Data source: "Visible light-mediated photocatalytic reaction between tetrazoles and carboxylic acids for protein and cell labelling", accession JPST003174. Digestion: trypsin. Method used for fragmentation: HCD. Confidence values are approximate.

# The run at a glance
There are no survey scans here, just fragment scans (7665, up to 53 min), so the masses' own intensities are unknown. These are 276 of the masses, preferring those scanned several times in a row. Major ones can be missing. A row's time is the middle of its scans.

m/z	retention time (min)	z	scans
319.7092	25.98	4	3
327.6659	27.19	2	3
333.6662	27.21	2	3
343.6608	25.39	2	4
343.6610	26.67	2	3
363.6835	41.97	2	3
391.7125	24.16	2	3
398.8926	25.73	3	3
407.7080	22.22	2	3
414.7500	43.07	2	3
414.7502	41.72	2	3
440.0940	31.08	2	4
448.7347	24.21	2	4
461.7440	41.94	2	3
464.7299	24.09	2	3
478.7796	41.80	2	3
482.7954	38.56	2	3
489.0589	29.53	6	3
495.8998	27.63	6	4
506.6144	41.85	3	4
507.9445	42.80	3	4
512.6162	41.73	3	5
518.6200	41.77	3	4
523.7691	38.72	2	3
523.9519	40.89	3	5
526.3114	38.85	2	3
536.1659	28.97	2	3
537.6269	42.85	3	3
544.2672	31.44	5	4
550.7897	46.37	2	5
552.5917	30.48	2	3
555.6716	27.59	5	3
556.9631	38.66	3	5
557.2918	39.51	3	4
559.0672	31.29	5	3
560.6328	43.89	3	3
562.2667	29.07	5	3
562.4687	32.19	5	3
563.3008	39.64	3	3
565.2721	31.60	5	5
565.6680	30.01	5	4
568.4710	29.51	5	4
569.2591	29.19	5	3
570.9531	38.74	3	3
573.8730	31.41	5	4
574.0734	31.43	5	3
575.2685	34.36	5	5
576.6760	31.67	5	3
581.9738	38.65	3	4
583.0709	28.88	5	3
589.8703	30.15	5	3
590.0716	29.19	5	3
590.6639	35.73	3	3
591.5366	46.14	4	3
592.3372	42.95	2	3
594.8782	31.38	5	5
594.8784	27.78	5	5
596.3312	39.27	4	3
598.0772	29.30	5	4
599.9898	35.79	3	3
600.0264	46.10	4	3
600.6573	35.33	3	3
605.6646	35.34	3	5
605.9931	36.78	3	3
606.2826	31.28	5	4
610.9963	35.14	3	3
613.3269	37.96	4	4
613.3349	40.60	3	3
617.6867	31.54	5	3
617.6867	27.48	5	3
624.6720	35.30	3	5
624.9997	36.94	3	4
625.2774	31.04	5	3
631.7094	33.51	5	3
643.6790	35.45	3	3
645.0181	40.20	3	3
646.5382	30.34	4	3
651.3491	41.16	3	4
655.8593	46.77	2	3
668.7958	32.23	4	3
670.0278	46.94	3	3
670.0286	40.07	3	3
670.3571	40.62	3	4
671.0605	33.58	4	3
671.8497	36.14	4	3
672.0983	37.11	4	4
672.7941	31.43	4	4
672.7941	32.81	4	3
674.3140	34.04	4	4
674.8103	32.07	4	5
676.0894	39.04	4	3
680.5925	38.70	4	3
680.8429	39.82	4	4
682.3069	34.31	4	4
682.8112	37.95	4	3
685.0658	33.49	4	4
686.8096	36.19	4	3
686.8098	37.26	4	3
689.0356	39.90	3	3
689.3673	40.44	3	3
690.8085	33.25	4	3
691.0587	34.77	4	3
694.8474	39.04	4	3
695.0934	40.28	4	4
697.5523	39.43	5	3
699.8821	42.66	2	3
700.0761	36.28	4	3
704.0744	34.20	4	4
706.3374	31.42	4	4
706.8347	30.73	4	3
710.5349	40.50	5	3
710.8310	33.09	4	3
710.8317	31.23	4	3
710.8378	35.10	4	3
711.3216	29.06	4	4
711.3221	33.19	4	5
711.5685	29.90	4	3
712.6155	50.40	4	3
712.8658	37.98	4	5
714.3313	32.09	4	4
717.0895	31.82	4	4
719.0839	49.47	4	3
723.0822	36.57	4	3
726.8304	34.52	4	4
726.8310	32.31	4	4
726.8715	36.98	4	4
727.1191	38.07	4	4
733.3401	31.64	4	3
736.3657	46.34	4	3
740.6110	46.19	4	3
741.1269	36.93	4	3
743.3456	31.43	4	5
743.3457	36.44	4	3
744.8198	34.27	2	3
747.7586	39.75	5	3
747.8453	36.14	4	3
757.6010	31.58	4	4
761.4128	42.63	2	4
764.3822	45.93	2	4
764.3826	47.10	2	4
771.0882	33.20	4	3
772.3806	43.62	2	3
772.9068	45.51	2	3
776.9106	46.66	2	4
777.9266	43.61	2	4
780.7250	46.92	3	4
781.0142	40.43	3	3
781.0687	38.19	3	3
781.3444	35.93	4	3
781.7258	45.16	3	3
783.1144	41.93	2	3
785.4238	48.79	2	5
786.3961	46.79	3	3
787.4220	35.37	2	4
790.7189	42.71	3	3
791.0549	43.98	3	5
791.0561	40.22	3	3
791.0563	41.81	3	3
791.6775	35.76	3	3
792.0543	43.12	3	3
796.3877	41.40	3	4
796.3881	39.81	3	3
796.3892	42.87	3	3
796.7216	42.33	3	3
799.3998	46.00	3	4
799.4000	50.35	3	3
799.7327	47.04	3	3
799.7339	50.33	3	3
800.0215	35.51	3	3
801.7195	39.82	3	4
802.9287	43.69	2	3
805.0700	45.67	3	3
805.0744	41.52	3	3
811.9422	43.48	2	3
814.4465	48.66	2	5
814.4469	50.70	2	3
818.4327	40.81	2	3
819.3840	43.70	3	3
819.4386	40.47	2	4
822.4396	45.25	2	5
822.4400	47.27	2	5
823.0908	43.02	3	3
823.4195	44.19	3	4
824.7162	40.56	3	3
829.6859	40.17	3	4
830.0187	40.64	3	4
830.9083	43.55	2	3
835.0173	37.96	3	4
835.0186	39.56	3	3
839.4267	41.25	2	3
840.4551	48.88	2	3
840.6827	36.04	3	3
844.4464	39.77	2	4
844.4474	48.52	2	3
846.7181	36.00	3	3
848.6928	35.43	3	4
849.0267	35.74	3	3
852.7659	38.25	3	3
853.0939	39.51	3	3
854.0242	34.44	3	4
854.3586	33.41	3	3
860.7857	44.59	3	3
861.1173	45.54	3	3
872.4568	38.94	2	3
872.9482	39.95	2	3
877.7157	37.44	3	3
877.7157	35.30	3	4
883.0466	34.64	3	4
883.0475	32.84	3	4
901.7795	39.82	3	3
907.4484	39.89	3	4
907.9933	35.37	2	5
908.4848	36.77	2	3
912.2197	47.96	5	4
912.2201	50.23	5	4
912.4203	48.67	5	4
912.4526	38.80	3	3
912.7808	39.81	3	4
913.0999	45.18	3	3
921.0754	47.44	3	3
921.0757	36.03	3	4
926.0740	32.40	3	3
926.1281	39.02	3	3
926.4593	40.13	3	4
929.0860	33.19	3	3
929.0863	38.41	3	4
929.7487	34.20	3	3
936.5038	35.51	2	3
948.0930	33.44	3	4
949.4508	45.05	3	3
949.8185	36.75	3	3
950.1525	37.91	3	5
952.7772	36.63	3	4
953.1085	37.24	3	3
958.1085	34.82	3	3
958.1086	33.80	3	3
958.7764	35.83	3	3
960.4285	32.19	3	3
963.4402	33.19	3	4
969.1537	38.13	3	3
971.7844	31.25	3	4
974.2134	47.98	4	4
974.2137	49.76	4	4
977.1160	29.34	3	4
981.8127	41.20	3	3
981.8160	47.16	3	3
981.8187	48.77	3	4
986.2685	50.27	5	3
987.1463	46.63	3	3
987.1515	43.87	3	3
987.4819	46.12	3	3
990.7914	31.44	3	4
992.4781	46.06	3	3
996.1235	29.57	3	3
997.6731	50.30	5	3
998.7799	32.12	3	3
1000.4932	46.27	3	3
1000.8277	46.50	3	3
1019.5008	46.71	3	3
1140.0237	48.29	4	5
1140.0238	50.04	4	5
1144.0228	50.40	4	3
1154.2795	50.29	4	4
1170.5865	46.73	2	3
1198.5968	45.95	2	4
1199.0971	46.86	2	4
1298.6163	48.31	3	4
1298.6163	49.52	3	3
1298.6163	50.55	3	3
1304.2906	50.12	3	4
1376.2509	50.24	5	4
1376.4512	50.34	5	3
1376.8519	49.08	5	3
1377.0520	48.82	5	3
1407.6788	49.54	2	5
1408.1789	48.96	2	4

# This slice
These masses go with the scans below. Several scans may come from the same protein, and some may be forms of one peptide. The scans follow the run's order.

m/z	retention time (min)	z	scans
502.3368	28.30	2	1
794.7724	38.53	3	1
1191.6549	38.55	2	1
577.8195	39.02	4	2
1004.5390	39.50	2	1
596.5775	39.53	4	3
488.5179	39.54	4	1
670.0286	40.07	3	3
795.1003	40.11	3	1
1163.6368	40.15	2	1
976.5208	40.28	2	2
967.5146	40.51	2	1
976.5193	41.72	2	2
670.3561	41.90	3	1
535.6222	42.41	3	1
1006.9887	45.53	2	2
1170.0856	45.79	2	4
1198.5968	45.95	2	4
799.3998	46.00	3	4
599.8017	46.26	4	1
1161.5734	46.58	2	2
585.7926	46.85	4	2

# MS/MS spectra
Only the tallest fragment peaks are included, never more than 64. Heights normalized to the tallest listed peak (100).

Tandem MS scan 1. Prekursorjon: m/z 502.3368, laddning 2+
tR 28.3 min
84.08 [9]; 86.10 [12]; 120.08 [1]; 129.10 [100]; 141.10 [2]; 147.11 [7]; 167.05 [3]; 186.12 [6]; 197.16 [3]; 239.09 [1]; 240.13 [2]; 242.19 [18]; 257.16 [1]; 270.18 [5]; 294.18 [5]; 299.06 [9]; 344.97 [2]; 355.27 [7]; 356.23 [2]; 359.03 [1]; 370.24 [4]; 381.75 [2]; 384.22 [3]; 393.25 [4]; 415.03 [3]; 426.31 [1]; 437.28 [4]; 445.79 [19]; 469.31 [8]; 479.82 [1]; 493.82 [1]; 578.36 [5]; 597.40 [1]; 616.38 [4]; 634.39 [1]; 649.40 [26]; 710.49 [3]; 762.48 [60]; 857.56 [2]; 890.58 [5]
First choice: LKIAK(cam)VFK [strong]
Peak labels:
- 147.11: y1
- 294.18: y2
- 393.25: y3
- 578.36: y4
- 649.40: y5
- 762.48: y6
- 381.75: y6++
- 890.58: y7
- 445.79: y7++
- 242.19: b2
- 355.27: b3
- 426.31: b4
- 710.49: b6
- 857.56: b7
- 129.10: y1-H2O
- 437.28: y7-NH3++
- 493.82: parent-NH3++
- 257.16: internal AK(cam)
- 356.23: internal AK(cam)V
- 370.24: internal IAK(cam)
- 469.31: internal IAK(cam)V
- 84.08: Imm-K-NH3
- 86.10: Imm-L/I
- 120.08: Imm-F

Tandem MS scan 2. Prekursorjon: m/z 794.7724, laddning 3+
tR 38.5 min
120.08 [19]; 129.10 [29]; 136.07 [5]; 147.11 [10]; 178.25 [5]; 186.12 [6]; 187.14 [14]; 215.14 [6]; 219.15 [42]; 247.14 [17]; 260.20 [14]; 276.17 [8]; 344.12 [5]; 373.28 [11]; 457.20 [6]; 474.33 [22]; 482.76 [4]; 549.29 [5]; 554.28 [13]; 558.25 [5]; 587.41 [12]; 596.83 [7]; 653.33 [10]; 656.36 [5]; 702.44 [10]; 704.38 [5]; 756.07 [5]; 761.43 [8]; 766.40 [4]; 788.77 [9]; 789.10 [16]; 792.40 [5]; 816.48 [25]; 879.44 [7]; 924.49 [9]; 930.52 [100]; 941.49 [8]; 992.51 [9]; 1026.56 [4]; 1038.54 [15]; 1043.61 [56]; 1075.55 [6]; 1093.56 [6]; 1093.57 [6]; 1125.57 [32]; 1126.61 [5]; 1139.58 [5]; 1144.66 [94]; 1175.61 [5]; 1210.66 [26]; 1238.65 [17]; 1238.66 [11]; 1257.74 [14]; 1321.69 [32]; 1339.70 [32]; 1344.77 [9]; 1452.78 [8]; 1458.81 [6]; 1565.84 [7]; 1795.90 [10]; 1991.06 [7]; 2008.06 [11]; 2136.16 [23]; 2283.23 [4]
First choice: VFKNSK(cam)YNSLTINNDITLLK [weak] / VFK(cam)NSKYNSLTINNDITLLK [very weak]
The fragments leave the site open.
Peak labels (first sequence):
- 147.11: y1
- 260.20: y2
- 373.28: y3
- 187.14: y3++
- 474.33: y4
- 587.41: y5
- 702.44: y6
- 816.48: y7
- 930.52: y8
- 1043.61: y9
- 1144.66: y10
- 1257.74: y11
- 1344.77: y12
- 1458.81: y13
- 2008.06: y17
- 2136.16: y18
- 2283.23: y19
- 247.14: b2
- 761.43: b6
- 924.49: b7
- 1038.54: b8
- 1125.57: b9
- 1238.65: b10
- 1339.70: b11
- 1452.78: b12
- 1795.90: b15
- 129.10: y1-H2O
- 1991.06: y17-NH3
- 554.28: b9-H2O++
- 1321.69: b11-H2O
- 219.15: a2
- 1210.66: a10
- 788.77: parent-H2O+++
- 789.10: parent-NH3+++
- 215.14: internal LT
- 276.17: internal FK
- 344.12: internal NND
- 457.20: internal INND
- 120.08: Imm-F
- 136.07: Imm-Y

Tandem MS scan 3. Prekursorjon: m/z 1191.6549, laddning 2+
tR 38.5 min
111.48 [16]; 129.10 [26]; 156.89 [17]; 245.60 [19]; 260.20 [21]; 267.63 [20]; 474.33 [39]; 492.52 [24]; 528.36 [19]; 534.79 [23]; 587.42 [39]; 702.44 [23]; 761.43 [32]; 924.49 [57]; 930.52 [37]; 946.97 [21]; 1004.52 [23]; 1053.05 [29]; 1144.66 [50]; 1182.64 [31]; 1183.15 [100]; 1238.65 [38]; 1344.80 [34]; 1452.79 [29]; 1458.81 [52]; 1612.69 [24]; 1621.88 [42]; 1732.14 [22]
First choice: (cam)-VFKNSKYNSLTINNDITLLK [very weak] / VFKNSK(cam)YNSLTINNDITLLK [very weak] / VFK(cam)NSKYNSLTINNDITLLK [very weak]
The fragments leave the site open.
Peak labels (first sequence):
- 260.20: y2
- 474.33: y4
- 587.42: y5
- 702.44: y6
- 930.52: y8
- 1144.66: y10
- 1458.81: y13
- 1621.88: y14
- 761.43: b6
- 924.49: b7
- 1238.65: b10
- 1452.79: b12
- 1053.05: b18-H2O++
- 129.10: a1
- 1182.64: parent-H2O++
- 1183.15: parent-NH3++

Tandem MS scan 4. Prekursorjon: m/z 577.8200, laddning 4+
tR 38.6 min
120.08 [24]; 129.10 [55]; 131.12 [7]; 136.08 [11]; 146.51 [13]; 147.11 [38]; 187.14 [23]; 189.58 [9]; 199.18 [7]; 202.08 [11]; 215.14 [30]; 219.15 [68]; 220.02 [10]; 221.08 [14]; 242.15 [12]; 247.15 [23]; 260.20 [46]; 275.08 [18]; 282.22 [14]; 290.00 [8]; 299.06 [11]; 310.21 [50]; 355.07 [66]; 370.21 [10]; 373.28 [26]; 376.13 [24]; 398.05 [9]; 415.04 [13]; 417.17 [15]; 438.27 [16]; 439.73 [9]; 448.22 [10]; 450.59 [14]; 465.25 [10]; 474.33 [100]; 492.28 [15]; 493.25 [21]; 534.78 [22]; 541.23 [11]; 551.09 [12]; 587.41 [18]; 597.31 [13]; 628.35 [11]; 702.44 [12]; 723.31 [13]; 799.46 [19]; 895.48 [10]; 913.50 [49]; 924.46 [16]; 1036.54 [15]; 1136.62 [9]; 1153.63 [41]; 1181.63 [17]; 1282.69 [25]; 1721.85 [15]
First choice: VFKNSKYNSLTINN(-nh3)DITLLK [moderate] / VFKNSKYNSLTIN(-nh3)NDITLLK [very weak]
The fragments leave the site open.
Peak labels (first sequence):
- 147.11: y1
- 260.20: y2
- 373.28: y3
- 187.14: y3++
- 474.33: y4
- 587.41: y5
- 702.44: y6
- 799.46: y7
- 913.50: y8
- 247.15: b2
- 534.78: b9++
- 1181.63: b10
- 1282.69: b11
- 1721.85: b15
- 129.10: y1-H2O
- 219.15: a2
- 202.08: internal NS
- 215.14: internal LT
- 120.08: Imm-F
- 136.08: Imm-Y

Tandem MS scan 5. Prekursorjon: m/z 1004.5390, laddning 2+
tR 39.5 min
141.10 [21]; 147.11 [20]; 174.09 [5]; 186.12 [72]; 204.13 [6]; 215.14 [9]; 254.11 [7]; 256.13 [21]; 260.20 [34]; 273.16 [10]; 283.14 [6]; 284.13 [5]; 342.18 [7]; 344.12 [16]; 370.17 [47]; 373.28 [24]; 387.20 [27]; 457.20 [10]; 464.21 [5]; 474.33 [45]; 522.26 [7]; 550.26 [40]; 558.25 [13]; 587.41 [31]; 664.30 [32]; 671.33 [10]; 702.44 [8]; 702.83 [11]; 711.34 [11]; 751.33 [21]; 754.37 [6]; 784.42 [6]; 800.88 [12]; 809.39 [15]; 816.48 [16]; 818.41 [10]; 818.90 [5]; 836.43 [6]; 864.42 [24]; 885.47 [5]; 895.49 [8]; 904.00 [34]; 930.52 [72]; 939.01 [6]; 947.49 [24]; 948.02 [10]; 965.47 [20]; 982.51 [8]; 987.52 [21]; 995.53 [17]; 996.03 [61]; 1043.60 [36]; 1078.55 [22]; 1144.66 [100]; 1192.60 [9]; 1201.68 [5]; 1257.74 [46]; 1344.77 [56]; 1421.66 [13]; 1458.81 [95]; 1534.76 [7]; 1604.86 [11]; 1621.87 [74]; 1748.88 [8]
First choice: NSK(cam)YNSLTINNDITLLK [strong]
Peak labels:
- 147.11: y1
- 260.20: y2
- 373.28: y3
- 474.33: y4
- 587.41: y5
- 702.44: y6
- 816.48: y7
- 930.52: y8
- 1043.60: y9
- 1144.66: y10
- 1257.74: y11
- 1344.77: y12
- 1458.81: y13
- 1621.87: y14
- 904.00: y15++
- 387.20: b3
- 550.26: b4
- 664.30: b5
- 751.33: b6
- 864.42: b7
- 965.47: b8
- 1078.55: b9
- 1192.60: b10
- 1421.66: b12
- 711.34: b12++
- 1534.76: b13
- 818.41: b14++
- 1748.88: b15
- 1604.86: y14-NH3
- 895.49: y15-NH3++
- 939.01: y16-NH3++
- 370.17: b3-NH3
- 702.83: b12-NH3++
- 809.39: b14-H2O++
- 174.09: a2
- 522.26: a4
- 836.43: a7
- 995.53: parent-H2O++
- 996.03: parent-NH3++
- 215.14: internal LT
- 273.16: internal SK(cam)
- 342.18: internal INN
- 344.12: internal NND
- 457.20: internal INND

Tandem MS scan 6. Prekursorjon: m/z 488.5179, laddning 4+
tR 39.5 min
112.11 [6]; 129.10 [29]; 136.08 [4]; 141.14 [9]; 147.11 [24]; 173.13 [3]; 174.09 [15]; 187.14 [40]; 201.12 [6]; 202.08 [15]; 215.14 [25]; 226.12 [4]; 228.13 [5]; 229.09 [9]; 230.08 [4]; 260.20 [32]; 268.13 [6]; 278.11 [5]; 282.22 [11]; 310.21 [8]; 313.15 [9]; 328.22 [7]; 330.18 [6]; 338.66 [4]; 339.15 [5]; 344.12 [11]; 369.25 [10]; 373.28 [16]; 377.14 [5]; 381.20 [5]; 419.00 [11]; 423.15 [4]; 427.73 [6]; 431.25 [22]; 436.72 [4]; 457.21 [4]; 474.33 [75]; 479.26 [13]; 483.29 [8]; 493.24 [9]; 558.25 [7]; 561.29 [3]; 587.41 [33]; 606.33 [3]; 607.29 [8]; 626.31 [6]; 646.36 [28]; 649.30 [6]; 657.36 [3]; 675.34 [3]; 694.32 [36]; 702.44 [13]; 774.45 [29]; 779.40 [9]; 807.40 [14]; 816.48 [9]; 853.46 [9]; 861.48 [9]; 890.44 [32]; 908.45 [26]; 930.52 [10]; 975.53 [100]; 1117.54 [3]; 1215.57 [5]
Against scan 5, the neutral mass is about 57.02 Da lighter. Recurring here: that scan's y1, y2, y3, y4, y5, y6, y7 and y8. Shifted by that mass: scan 5's b3 to 330.18, b4 to 493.24, b5 to 607.29, b6 to 694.32, b7 to 807.40.
First choice: NSKYNSLTINNDITLLK [very strong]
Peak labels:
- 147.11: y1
- 260.20: y2
- 373.28: y3
- 187.14: y3++
- 474.33: y4
- 587.41: y5
- 702.44: y6
- 816.48: y7
- 930.52: y8
- 202.08: b2
- 330.18: b3
- 493.24: b4
- 607.29: b5
- 694.32: b6
- 807.40: b7
- 908.45: b8
- 129.10: y1-H2O
- 313.15: b3-NH3
- 338.66: b6-H2O++
- 890.44: b8-H2O
- 174.09: a2
- 779.40: a7
- 173.13: internal SL-CO
- 201.12: internal SL
- 215.14: internal LT
- 228.13: internal IN
- 229.09: internal NN
- 230.08: internal ND
- 278.11: internal YN
- 310.21: internal LTI-H2O
- 328.22: internal LTI
- 344.12: internal NND
- 457.21: internal INND
- 136.08: Imm-Y

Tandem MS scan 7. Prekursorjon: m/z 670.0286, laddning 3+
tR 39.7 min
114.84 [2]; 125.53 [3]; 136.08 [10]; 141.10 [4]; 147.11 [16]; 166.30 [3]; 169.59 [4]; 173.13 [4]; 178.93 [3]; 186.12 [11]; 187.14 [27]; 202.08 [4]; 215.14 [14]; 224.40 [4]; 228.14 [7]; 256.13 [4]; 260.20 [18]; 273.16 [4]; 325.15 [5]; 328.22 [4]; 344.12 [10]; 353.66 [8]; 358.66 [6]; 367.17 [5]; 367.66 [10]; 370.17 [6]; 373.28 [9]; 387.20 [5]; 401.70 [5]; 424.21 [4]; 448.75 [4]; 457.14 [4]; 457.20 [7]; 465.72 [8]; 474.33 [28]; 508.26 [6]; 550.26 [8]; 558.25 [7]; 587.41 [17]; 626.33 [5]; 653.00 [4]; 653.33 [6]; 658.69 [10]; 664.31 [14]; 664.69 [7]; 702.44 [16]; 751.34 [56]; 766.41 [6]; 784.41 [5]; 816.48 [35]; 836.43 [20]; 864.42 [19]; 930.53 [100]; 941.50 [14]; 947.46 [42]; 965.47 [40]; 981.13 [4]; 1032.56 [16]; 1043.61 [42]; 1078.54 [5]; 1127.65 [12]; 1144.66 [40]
Same neutral mass as scan 5, in a different charge state and at about the same time. Recurring here: that scan's y3, y4, y5, y6, y7, y8, y9 and y10.
First choice: NSK(cam)YNSLTINNDITLLK [strong] / (cam)-NSKYNSLTINNDITLLK [very weak]
The fragments leave the site open.
Peak labels (first sequence):
- 147.11: y1
- 260.20: y2
- 373.28: y3
- 187.14: y3++
- 474.33: y4
- 587.41: y5
- 702.44: y6
- 816.48: y7
- 930.53: y8
- 1043.61: y9
- 1144.66: y10
- 202.08: b2
- 387.20: b3
- 550.26: b4
- 664.31: b5
- 751.34: b6
- 864.42: b7
- 965.47: b8
- 1078.54: b9
- 1127.65: y10-NH3
- 370.17: b3-NH3
- 367.17: b6-H2O++
- 367.66: b6-NH3++
- 947.46: b8-H2O
- 836.43: a7
- 215.14: internal LT
- 228.14: internal IN
- 273.16: internal SK(cam)
- 344.12: internal NND
- 457.20: internal INND
- 136.08: Imm-Y

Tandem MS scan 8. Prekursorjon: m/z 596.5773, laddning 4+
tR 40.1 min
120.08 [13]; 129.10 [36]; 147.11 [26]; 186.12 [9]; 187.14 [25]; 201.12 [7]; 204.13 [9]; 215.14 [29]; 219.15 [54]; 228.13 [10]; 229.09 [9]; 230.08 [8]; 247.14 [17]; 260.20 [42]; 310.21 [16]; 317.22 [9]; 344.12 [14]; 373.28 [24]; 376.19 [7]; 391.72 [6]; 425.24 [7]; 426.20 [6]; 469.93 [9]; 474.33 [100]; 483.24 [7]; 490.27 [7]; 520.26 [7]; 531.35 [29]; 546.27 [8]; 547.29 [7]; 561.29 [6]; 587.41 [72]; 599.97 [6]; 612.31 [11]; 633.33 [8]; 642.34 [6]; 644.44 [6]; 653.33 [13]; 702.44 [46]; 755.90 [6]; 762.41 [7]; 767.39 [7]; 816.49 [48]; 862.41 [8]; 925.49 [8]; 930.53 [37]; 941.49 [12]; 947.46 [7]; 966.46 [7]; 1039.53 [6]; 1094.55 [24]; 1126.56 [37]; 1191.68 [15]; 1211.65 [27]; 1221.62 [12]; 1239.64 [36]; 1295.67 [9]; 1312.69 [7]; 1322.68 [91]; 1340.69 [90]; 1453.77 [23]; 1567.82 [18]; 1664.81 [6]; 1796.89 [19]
Relative to scan 7, the neutral mass is about 375.22 Da heavier. Recurring here: that scan's y2, y3, y3++, y4, y5, y6, y7 and y8. Shifted by that mass: scan 7's b3 to 762.41 (b6 here), b4 to 925.49 (b7 here), b5 to 1039.53 (b8 here), b6 to 1126.56 (b9 here), b7 to 1239.64 (b10 here).
First choice: VFK(cm)NSKYNSLTINNDITLLK [weak] / VFKNSK(cm)YNSLTINNDITLLK [very weak]
The fragments leave the site open.
Peak labels (first sequence):
- 147.11: y1
- 260.20: y2
- 373.28: y3
- 187.14: y3++
- 474.33: y4
- 587.41: y5
- 702.44: y6
- 816.49: y7
- 930.53: y8
- 247.14: b2
- 547.29: b4
- 762.41: b6
- 925.49: b7
- 1039.53: b8
- 520.26: b8++
- 1126.56: b9
- 376.19: b9+++
- 1239.64: b10
- 1340.69: b11
- 1453.77: b12
- 1567.82: b13
- 561.29: b14+++
- 1796.89: b15
- 129.10: y1-H2O
- 1322.68: b11-H2O
- 219.15: a2
- 1211.65: a10
- 1312.69: a11
- 201.12: internal SL
- 215.14: internal LT
- 228.13: internal IN
- 229.09: internal NN
- 230.08: internal ND
- 344.12: internal NND
- 120.08: Imm-F

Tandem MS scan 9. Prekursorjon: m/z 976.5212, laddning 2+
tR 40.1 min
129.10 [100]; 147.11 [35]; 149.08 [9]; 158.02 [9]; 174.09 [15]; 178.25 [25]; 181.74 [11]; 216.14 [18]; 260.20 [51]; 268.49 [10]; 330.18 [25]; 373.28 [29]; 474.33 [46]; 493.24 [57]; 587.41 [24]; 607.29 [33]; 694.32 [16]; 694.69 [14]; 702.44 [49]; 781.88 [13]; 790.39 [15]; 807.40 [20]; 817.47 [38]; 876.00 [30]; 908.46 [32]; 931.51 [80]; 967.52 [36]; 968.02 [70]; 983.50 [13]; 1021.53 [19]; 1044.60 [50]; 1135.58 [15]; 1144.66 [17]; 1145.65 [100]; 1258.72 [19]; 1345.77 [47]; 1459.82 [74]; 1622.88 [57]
Relative to scan 6, this peptide measures about 0.99 Da heavier. The peaks in common include scan 6's b7, b8, y1, y2, y3, y4, y5 and y6. Moved by the same mass: that scan's y7 to 817.47, y8 to 931.51.
First choice: NSKYNSLTINN(deam)DITLLK [very strong]
Peak labels:
- 147.11: y1
- 260.20: y2
- 373.28: y3
- 474.33: y4
- 587.41: y5
- 702.44: y6
- 817.47: y7
- 931.51: y8
- 1044.60: y9
- 1145.65: y10
- 1258.72: y11
- 1345.77: y12
- 1459.82: y13
- 1622.88: y14
- 876.00: y15++
- 330.18: b3
- 493.24: b4
- 607.29: b5
- 694.32: b6
- 807.40: b7
- 908.46: b8
- 1021.53: b9
- 1135.58: b10
- 790.39: b14++
- 129.10: y1-H2O
- 781.88: b14-NH3++
- 174.09: a2
- 967.52: parent-H2O++
- 968.02: parent-NH3++
- 216.14: internal SK

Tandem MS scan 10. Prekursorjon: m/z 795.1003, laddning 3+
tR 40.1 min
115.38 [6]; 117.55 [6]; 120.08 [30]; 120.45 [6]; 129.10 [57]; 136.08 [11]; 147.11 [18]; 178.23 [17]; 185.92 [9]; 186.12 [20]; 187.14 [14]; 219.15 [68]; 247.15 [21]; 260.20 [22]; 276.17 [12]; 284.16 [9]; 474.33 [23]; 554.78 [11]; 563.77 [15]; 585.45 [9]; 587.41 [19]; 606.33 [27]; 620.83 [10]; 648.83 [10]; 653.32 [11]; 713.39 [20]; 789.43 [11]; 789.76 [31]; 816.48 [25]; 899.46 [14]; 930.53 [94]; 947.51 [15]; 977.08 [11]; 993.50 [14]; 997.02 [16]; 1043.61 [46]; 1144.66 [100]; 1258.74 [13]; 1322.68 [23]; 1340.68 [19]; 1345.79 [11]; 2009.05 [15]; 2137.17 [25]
First choice: VFKNSK(cm)YNSLTINNDITLLK [weak] / VFK(cm)NSKYNSLTINNDITLLK [very weak]
The fragments leave the site open.
Peak labels (first sequence):
- 147.11: y1
- 260.20: y2
- 187.14: y3++
- 474.33: y4
- 587.41: y5
- 816.48: y7
- 930.53: y8
- 1043.61: y9
- 1144.66: y10
- 2009.05: y17
- 2137.17: y18
- 247.15: b2
- 563.77: b9++
- 1340.68: b11
- 129.10: y1-H2O
- 554.78: b9-H2O++
- 1322.68: b11-H2O
- 219.15: a2
- 789.43: parent-NH3+++
- 276.17: internal FK
- 120.08: Imm-F
- 136.08: Imm-Y

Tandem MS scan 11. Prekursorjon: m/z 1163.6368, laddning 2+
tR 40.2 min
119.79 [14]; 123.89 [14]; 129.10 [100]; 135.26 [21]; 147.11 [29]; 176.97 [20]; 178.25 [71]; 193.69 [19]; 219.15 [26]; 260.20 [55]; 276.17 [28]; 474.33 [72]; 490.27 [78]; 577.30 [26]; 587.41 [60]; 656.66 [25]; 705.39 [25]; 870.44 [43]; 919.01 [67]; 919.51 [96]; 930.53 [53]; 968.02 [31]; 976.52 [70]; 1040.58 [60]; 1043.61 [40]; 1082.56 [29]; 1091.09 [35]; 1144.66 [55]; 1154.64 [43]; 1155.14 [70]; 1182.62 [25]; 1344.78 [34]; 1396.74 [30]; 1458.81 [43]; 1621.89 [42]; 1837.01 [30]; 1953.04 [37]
Compared with scan 9, the neutral mass is about 374.23 Da heavier. Shared peaks include scan 9's y1, y2, y4 and y5.
First choice: VFKN(deam)SKYNSLTINNDITLLK [very strong]
Peak labels:
- 147.11: y1
- 260.20: y2
- 474.33: y4
- 587.41: y5
- 930.53: y8
- 1043.61: y9
- 1144.66: y10
- 1344.78: y12
- 1458.81: y13
- 1621.89: y14
- 1837.01: y16
- 919.01: y16++
- 976.52: y17++
- 1040.58: y18++
- 490.27: b4
- 577.30: b5
- 705.39: b6
- 1182.62: b10
- 1396.74: b12
- 870.44: b15++
- 129.10: y1-H2O
- 968.02: y17-NH3++
- 219.15: a2
- 1154.64: parent-H2O++
- 1155.14: parent-NH3++
- 276.17: internal FK
- 919.51: y16++ M+1

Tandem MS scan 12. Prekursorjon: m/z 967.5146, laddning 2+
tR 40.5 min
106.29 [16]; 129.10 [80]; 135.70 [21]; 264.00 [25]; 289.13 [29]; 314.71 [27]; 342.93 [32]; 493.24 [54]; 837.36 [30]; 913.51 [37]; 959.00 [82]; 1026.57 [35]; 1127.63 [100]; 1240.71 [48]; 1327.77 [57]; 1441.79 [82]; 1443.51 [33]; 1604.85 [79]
First choice: NSKYNSLTIN(-nh3)NDITLLK [very weak] / NSKYNSLTINN(-nh3)DITLLK [very weak]
The fragments leave the site open.
Peak labels (first sequence):
- 913.51: y8
- 1026.57: y9
- 1127.63: y10
- 1240.71: y11
- 1327.77: y12
- 1441.79: y13
- 1604.85: y14
- 493.24: b4
- 129.10: y1-H2O
- 959.00: parent-NH3++

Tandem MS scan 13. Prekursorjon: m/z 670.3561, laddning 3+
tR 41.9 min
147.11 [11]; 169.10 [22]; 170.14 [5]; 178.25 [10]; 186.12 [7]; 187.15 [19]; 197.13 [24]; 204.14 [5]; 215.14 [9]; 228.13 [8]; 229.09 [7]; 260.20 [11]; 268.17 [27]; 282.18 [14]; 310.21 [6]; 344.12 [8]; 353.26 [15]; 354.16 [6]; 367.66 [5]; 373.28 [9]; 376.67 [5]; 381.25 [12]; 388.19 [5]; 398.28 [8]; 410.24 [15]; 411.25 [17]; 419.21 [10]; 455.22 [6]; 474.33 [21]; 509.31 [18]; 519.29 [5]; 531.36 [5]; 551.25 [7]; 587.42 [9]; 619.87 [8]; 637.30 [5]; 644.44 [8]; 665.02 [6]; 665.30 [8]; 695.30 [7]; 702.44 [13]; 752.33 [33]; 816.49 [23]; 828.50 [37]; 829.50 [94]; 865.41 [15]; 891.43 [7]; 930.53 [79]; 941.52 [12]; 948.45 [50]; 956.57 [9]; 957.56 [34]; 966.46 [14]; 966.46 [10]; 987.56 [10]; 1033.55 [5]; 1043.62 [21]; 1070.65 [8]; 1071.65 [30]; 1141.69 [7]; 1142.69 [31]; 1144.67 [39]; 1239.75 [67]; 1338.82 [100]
Compared with scan 7, this peptide measures about 0.98 Da heavier. Shared peaks include scan 7's y3++, y4, y5, y6, y7, y8, y9 and y10. Moved by the same mass: that scan's b3 to 388.19, b4 to 551.25, b5 to 665.30, b6 to 752.33, b7 to 865.41.
First choice: NSK(cm)YNSLTINNDITLLK [moderate]
Peak labels:
- 147.11: y1
- 260.20: y2
- 373.28: y3
- 187.15: y3++
- 474.33: y4
- 587.42: y5
- 702.44: y6
- 816.49: y7
- 930.53: y8
- 1043.62: y9
- 1144.67: y10
- 388.19: b3
- 551.25: b4
- 665.30: b5
- 752.33: b6
- 376.67: b6++
- 865.41: b7
- 966.46: b8
- 1239.75: y11-H2O
- 367.66: b6-H2O++
- 948.45: b8-H2O
- 637.30: a5
- 344.12: internal NND

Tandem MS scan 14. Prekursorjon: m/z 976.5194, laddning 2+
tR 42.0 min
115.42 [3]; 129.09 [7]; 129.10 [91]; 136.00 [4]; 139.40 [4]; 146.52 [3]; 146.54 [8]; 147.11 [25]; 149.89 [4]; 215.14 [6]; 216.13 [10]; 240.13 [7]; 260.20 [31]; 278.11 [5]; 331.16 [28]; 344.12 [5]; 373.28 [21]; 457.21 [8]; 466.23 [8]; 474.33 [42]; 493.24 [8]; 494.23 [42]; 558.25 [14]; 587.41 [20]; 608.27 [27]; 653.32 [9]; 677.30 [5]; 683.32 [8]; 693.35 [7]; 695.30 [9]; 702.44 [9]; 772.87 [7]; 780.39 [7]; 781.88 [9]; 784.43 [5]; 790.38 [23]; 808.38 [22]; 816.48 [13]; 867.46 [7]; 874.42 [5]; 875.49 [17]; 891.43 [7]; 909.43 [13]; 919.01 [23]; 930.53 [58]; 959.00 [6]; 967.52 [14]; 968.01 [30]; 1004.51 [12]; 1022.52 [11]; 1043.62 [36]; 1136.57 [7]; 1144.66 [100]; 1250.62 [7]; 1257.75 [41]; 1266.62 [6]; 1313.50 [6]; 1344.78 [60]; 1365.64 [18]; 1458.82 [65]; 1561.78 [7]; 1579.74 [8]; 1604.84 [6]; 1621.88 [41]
The same precursor as scan 9, but 2 min later. A modification may sit on another residue here, which would move the fragments between the two sites. The peaks in common include scan 9's b14++, y1, y2, y3, y4, y5 and y6.
First choice: N(deam)SKYNSLTINNDITLLK [very strong]
Peak labels:
- 147.11: y1
- 260.20: y2
- 373.28: y3
- 474.33: y4
- 587.41: y5
- 702.44: y6
- 816.48: y7
- 930.53: y8
- 1043.62: y9
- 1144.66: y10
- 1257.75: y11
- 1344.78: y12
- 1458.82: y13
- 1621.88: y14
- 875.49: y15++
- 919.01: y16++
- 331.16: b3
- 494.23: b4
- 608.27: b5
- 695.30: b6
- 808.38: b7
- 909.43: b8
- 1022.52: b9
- 1136.57: b10
- 1250.62: b11
- 1365.64: b12
- 683.32: b12++
- 1579.74: b14
- 790.38: b14++
- 129.10: y1-H2O
- 1604.84: y14-NH3
- 677.30: b6-H2O
- 891.43: b8-H2O
- 1004.51: b9-H2O
- 1561.78: b14-H2O
- 781.88: b14-NH3++
- 466.23: a4
- 780.39: a7
- 967.52: parent-H2O++
- 968.01: parent-NH3++
- 215.14: internal LT
- 216.13: internal SK
- 278.11: internal YN
- 344.12: internal NND
- 457.21: internal INND
- 493.24: internal SKYN

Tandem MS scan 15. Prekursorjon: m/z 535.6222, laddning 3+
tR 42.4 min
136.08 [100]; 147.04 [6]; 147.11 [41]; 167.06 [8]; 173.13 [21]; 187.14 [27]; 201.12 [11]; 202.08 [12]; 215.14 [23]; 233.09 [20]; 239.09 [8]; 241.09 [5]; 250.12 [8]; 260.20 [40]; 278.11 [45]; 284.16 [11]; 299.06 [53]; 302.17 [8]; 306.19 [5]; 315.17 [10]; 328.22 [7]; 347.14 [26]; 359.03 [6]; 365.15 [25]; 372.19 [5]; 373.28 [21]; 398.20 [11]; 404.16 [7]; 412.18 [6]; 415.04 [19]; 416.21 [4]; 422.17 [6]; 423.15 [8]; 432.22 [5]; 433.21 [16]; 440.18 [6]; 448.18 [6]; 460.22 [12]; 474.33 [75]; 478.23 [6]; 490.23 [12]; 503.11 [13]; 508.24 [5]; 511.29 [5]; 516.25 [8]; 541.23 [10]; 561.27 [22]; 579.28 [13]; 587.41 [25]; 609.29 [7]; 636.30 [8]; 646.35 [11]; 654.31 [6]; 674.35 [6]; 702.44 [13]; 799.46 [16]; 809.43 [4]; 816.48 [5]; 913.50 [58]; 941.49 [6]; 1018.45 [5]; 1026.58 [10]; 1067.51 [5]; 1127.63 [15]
Relative to scan 6, the neutral mass is about 346.20 Da lighter. The peaks in common include that scan's y1, y2, y3, y3++, y4, y5, y6 and y7.
First choice: YNSLTIN(-nh3)NDITLLK [weak] / YNSLTINN(-nh3)DITLLK [very weak]
The fragments leave the site open.
Peak labels (first sequence):
- 147.11: y1
- 260.20: y2
- 373.28: y3
- 187.14: y3++
- 474.33: y4
- 587.41: y5
- 702.44: y6
- 816.48: y7
- 913.50: y8
- 1026.58: y9
- 1127.63: y10
- 278.11: b2
- 365.15: b3
- 478.23: b4
- 579.28: b5
- 1018.45: b9
- 799.46: y7-NH3
- 347.14: b3-H2O
- 460.22: b4-H2O
- 561.27: b5-H2O
- 674.35: b6-H2O
- 250.12: a2
- 173.13: internal SL-CO
- 201.12: internal SL
- 202.08: internal NS
- 215.14: internal LT
- 284.16: internal SLT-H2O
- 302.17: internal SLT
- 315.17: internal NSL
- 328.22: internal LTI
- 440.18: internal IN(-nh3)ND
- 136.08: Imm-Y

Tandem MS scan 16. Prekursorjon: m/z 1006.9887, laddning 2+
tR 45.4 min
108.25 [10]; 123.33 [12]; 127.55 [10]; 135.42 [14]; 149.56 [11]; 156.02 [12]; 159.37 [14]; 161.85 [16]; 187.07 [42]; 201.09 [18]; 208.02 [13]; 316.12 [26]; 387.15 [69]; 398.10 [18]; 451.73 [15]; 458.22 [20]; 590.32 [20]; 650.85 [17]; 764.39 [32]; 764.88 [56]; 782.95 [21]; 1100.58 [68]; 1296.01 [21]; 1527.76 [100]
First choice: GEEAVPGSWPWQVSLQDK [strong]
Peak labels:
- 590.32: y5
- 1100.58: y9
- 1527.76: y13
- 764.39: y13++
- 187.07: b2
- 316.12: b3
- 387.15: b4
- 201.09: internal EA
- 764.88: y13++ M+1

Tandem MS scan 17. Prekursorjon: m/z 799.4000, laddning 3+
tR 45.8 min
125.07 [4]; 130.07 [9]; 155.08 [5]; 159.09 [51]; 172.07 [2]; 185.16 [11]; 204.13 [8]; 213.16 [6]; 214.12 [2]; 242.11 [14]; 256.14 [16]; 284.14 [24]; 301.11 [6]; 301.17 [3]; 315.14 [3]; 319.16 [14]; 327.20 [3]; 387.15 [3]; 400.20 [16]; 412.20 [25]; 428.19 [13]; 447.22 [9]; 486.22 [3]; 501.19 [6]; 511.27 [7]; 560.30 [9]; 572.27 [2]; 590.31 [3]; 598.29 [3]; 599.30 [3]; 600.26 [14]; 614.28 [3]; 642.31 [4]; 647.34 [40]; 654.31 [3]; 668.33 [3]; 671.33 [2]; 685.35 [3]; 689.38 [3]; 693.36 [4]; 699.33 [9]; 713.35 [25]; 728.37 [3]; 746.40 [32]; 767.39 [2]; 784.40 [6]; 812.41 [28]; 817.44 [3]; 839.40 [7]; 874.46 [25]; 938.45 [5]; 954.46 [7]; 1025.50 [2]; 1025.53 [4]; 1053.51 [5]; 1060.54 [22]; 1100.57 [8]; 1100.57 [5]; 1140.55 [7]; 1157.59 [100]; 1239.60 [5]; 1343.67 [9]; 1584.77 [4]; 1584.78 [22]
First choice: IVNGEEAVPGSWPWQVSLQDK(cam) [moderate] / IVNGEEAVPGSWPWQVSLQD(cam)K [very weak]
The fragments leave the site open.
Peak labels (first sequence):
- 204.13: y1
- 319.16: y2
- 447.22: y3
- 560.30: y4
- 647.34: y5
- 746.40: y6
- 874.46: y7
- 1060.54: y8
- 1157.59: y9
- 1343.67: y10
- 1584.78: y13
- 213.16: b2
- 327.20: b3
- 642.31: b6
- 713.35: b7
- 812.41: b8
- 1053.51: b11
- 1239.60: b12
- 185.16: a2
- 685.35: a7
- 155.08: internal PG
- 172.07: internal NG
- 214.12: internal VN
- 242.11: internal PGS
- 256.14: internal WP-CO
- 284.14: internal WP
- 301.11: internal NGE
- 315.14: internal WQ
- 387.15: internal GEEA
- 412.20: internal PWQ
- 428.19: internal PGSW
- 511.27: internal PWQV
- 598.29: internal PWQVS
- 159.09: Imm-W

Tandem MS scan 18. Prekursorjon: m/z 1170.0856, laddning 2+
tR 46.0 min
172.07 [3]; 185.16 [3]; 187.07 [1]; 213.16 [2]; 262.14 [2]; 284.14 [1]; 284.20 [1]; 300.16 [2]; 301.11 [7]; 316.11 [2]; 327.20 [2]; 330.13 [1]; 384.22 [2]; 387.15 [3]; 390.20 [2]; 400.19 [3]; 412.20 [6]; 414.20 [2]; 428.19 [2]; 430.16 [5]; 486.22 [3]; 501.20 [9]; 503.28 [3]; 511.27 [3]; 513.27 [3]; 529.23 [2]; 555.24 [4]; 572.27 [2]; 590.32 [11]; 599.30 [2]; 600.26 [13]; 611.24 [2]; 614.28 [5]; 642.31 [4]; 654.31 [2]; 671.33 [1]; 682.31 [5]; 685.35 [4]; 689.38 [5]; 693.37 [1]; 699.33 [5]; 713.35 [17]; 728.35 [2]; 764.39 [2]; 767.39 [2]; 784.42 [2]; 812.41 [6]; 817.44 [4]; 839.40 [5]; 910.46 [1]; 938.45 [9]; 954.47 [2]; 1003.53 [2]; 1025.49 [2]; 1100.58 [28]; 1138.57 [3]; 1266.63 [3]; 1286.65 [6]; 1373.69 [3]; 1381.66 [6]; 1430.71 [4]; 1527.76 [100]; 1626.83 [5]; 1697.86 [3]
Compared with scan 16, this peptide measures about 326.19 Da heavier. Recurring here: scan 16's y5, y9, y13 and y13++. Moved by the same mass: scan 16's b2 to 513.27 (b5 here), b3 to 642.31 (b6 here), b4 to 713.35 (b7 here).
First choice: IVNGEEAVPGSWPWQVSLQDK [very strong]
Peak labels:
- 262.14: y2
- 390.20: y3
- 503.28: y4
- 590.32: y5
- 689.38: y6
- 817.44: y7
- 1003.53: y8
- 1100.58: y9
- 1286.65: y10
- 1373.69: y11
- 1430.71: y12
- 1527.76: y13
- 764.39: y13++
- 1626.83: y14
- 1697.86: y15
- 213.16: b2
- 327.20: b3
- 384.22: b4
- 513.27: b5
- 642.31: b6
- 713.35: b7
- 812.41: b8
- 185.16: a2
- 685.35: a7
- 784.42: a8
- 172.07: internal NG
- 187.07: internal GE
- 284.14: internal WP
- 300.16: internal EAV
- 301.11: internal NGE
- 316.11: internal GEE
- 330.13: internal EEA
- 387.15: internal GEEA
- 400.19: internal VNGE
- 412.20: internal PWQ
- 428.19: internal PGSW
- 430.16: internal NGEE
- 511.27: internal PWQV

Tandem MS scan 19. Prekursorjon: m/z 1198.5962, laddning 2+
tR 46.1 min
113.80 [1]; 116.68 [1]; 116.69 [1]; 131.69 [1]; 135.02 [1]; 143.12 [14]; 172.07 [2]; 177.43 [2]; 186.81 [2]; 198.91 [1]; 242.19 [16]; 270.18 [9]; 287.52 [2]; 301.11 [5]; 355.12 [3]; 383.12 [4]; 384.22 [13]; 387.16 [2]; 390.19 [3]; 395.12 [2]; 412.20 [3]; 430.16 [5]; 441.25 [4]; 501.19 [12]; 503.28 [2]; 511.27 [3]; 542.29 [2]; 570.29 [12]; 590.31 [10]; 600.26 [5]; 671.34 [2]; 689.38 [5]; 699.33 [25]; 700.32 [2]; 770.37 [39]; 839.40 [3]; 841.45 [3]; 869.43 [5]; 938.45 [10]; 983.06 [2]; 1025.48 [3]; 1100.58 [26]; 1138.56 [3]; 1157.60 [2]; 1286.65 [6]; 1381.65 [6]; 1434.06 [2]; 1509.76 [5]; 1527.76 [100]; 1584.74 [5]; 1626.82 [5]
Compared with scan 18, this peptide measures about 57.02 Da heavier. Recurring here: that scan's y3, y4, y5, y6, y9, y10, y13 and y14. Shifted by that mass: scan 18's b2 to 270.18, b3 to 384.22, b4 to 441.25, b5 to 570.29, b6 to 699.33.
First choice: (cam)-IVNGEEAVPGSWPWQVSLQDK [moderate]
Peak labels:
- 390.19: y3
- 503.28: y4
- 590.31: y5
- 689.38: y6
- 1100.58: y9
- 1286.65: y10
- 1527.76: y13
- 1626.82: y14
- 270.18: b2
- 384.22: b3
- 441.25: b4
- 570.29: b5
- 699.33: b6
- 770.37: b7
- 869.43: b8
- 1509.76: y13-H2O
- 143.12: a1
- 242.19: a2
- 542.29: a5
- 671.34: a6
- 172.07: internal NG
- 301.11: internal NGE
- 412.20: internal PWQ
- 430.16: internal NGEE
- 511.27: internal PWQV

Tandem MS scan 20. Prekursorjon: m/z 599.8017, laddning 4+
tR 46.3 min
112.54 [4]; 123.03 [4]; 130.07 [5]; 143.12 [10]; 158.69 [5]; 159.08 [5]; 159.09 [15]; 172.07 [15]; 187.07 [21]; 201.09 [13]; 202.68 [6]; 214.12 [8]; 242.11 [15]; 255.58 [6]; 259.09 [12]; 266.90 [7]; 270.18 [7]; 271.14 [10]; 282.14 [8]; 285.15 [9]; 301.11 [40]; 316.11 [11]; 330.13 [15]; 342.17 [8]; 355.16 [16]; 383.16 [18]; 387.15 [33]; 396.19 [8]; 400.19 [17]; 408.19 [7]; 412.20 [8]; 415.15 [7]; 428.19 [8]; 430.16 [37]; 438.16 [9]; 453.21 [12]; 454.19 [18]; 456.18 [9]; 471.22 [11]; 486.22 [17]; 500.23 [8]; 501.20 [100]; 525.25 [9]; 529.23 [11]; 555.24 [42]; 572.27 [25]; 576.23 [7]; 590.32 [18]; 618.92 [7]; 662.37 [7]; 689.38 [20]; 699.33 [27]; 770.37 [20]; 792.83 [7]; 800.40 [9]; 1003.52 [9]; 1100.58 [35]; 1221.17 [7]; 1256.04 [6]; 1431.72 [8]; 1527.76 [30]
First choice: (cam)-IVNGEEAVPGSWPWQVSLQDK [very weak]
Peak labels:
- 590.32: y5
- 689.38: y6
- 1003.52: y8
- 1100.58: y9
- 1527.76: y13
- 270.18: b2
- 699.33: b6
- 770.37: b7
- 143.12: a1
- 242.11: internal PGS
- 271.14: internal VNG
- 301.11: internal NGE
- 316.11: internal GEE
- 330.13: internal EEA
- 387.15: internal GEEA
- 412.20: internal PWQ
- 428.19: internal PGSW
- 430.16: internal NGEE
- 525.25: internal PGSWP
- 159.09: Imm-W

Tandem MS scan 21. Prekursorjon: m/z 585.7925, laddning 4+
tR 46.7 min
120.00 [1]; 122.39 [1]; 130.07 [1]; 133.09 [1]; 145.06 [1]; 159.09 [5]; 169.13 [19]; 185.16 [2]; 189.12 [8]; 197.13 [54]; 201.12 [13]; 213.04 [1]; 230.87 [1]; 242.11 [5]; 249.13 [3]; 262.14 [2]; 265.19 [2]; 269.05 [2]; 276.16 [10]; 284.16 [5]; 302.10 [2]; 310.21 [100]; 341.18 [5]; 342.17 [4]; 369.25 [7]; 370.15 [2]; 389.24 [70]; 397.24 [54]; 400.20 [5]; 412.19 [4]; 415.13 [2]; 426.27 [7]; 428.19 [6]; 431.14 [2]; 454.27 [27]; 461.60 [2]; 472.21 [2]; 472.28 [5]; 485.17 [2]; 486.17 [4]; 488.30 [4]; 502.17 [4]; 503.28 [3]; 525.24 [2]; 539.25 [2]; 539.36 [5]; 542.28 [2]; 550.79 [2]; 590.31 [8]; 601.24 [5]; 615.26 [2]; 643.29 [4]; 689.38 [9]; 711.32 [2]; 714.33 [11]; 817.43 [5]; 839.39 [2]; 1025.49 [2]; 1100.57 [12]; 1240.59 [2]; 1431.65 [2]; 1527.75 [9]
Against scan 18, this peptide measures about 0.98 Da heavier. Shared peaks include scan 18's y2, y4, y5, y6, y7, y9 and y13. Shifted by that mass: scan 18's b6 to 643.29, b7 to 714.33.
First choice: IVN(deam)GEEAVPGSWPWQVSLQDK [moderate]
Peak labels:
- 262.14: y2
- 503.28: y4
- 590.31: y5
- 689.38: y6
- 817.43: y7
- 1100.57: y9
- 550.79: y9++
- 1527.75: y13
- 643.29: b6
- 714.33: b7
- 1240.59: b12
- 542.28: y9-NH3++
- 185.16: a2
- 159.09: Imm-W

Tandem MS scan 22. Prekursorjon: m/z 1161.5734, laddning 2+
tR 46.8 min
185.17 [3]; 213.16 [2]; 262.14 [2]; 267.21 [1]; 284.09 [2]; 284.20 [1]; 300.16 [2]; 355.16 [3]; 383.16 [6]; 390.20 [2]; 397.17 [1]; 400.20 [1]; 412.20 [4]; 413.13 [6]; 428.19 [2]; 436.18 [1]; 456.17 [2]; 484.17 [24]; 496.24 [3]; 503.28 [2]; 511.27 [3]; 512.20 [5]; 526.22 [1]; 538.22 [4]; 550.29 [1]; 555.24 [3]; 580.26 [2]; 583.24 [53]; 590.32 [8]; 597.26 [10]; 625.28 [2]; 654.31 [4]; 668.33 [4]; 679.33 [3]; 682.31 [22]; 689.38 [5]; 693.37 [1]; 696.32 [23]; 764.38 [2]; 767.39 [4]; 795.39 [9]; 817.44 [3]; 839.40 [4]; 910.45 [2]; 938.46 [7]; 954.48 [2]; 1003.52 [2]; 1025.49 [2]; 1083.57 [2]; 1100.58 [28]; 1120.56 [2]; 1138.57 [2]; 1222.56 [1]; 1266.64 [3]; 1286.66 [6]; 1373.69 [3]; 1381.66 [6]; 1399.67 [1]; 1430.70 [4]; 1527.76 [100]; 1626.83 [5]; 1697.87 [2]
Compared with scan 18, this peptide measures about 17.02 Da lighter. The peaks in common include scan 18's y9, y10, y11, y12, y13, y13++, y14 and y15. Moved by the same mass: scan 18's b5 to 496.24, b6 to 625.28, b7 to 696.32, b8 to 795.39.
First choice: IVN(-nh3)GEEAVPGSWPWQVSLQDK [moderate]
Peak labels:
- 262.14: y2
- 390.20: y3
- 503.28: y4
- 590.32: y5
- 689.38: y6
- 817.44: y7
- 1003.52: y8
- 1100.58: y9
- 1286.66: y10
- 1373.69: y11
- 1430.70: y12
- 1527.76: y13
- 764.38: y13++
- 1626.83: y14
- 1697.87: y15
- 213.16: b2
- 496.24: b5
- 625.28: b6
- 696.32: b7
- 795.39: b8
- 185.17: a2
- 668.33: a7
- 767.39: a8
- 284.09: internal N(-nh3)GE
- 300.16: internal EAV
- 383.16: internal VN(-nh3)GE
- 412.20: internal PWQ
- 413.13: internal N(-nh3)GEE
- 428.19: internal PGSW
- 511.27: internal PWQV

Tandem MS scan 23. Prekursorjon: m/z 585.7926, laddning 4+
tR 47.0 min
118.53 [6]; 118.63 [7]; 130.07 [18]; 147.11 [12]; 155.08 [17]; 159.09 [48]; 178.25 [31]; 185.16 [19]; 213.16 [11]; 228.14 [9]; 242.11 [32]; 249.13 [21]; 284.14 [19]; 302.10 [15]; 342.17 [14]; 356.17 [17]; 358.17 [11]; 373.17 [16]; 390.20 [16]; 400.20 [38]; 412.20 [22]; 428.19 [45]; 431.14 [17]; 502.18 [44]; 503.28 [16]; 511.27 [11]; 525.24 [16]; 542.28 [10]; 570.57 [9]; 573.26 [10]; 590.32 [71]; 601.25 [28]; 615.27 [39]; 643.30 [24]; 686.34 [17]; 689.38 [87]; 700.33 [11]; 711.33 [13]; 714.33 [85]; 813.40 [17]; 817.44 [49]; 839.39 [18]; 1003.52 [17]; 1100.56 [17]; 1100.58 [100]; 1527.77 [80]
Against scan 18, this peptide measures about 0.98 Da heavier. Shared peaks include that scan's y3, y4, y5, y6, y7, y8, y9 and y13. Shifted by that mass: scan 18's b6 to 643.30, b7 to 714.33, b8 to 813.40.
First choice: IVN(deam)GEEAVPGSWPWQVSLQDK [strong]
Peak labels:
- 147.11: y1
- 390.20: y3
- 503.28: y4
- 590.32: y5
- 689.38: y6
- 817.44: y7
- 1003.52: y8
- 1100.58: y9
- 1527.77: y13
- 213.16: b2
- 643.30: b6
- 714.33: b7
- 813.40: b8
- 373.17: y3-NH3
- 542.28: y9-NH3++
- 185.16: a2
- 686.34: a7
- 155.08: internal PG
- 228.14: internal QV
- 242.11: internal PGS
- 284.14: internal WP
- 302.10: internal N(deam)GE
- 412.20: internal PWQ
- 428.19: internal PGSW
- 525.24: internal PGSWP
- 159.09: Imm-W

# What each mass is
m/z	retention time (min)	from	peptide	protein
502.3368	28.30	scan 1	LKIAK(cam)VFK	Chymotrypsinogen A (P00766)
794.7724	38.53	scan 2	VFKNSK(cam)YNSLTINNDITLLK (uncertain)	Chymotrypsinogen A (P00766), if the peptide is right
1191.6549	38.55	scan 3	(cam)-VFKNSKYNSLTINNDITLLK (only a guess)	Chymotrypsinogen A (P00766), if the peptide is right
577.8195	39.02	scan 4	VFKNSKYNSLTINN(-nh3)DITLLK (uncertain)	Chymotrypsinogen A (P00766), if the peptide is right
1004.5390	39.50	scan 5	NSK(cam)YNSLTINNDITLLK	Chymotrypsinogen A (P00766)
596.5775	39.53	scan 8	VFK(cm)NSKYNSLTINNDITLLK (uncertain)	Chymotrypsinogen A (P00766), if the peptide is right
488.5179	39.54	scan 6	NSKYNSLTINNDITLLK	Chymotrypsinogen A (P00766)
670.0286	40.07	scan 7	NSK(cam)YNSLTINNDITLLK (site uncertain)	Chymotrypsinogen A (P00766)
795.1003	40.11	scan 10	VFKNSK(cm)YNSLTINNDITLLK (only a guess)	Chymotrypsinogen A (P00766), if the peptide is right
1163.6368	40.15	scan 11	VFKN(deam)SKYNSLTINNDITLLK	Chymotrypsinogen A (P00766)
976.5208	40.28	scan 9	NSKYNSLTINN(deam)DITLLK	Chymotrypsinogen A (P00766)
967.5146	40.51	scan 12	NSKYNSLTIN(-nh3)NDITLLK (only a guess)	Chymotrypsinogen A (P00766), if the peptide is right
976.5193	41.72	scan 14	N(deam)SKYNSLTINNDITLLK	Chymotrypsinogen A (P00766)
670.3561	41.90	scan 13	NSK(cm)YNSLTINNDITLLK (uncertain)	Chymotrypsinogen A (P00766), if the peptide is right
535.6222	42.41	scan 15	YNSLTIN(-nh3)NDITLLK (uncertain)	Chymotrypsinogen A (P00766), if the peptide is right
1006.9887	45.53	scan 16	GEEAVPGSWPWQVSLQDK	Chymotrypsinogen A (P00766)
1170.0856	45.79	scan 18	IVNGEEAVPGSWPWQVSLQDK	Chymotrypsinogen A (P00766)
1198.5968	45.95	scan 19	(cam)-IVNGEEAVPGSWPWQVSLQDK (uncertain)	Chymotrypsinogen A (P00766), if the peptide is right
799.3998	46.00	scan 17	IVNGEEAVPGSWPWQVSLQDK(cam) (uncertain)	Chymotrypsinogen A (P00766), if the peptide is right
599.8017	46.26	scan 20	(cam)-IVNGEEAVPGSWPWQVSLQDK (only a guess)	Chymotrypsinogen A (P00766), if the peptide is right
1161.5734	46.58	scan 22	IVN(-nh3)GEEAVPGSWPWQVSLQDK (uncertain)	Chymotrypsinogen A (P00766), if the peptide is right
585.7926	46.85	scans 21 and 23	IVN(deam)GEEAVPGSWPWQVSLQDK	Chymotrypsinogen A (P00766)

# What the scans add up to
- Scans 1, 5, 6, 7, 9, 11, 14, 16, 18 and 23: 5 peptides of Chymotrypsinogen A (P00766, Bos taurus). These scans cover residues 16-36 and 83-107 of its 245 residues. Scans 2, 3, 4, 8, 10, 12, 13, 15, 17, 19, 20, 21 and 22 may belong here too.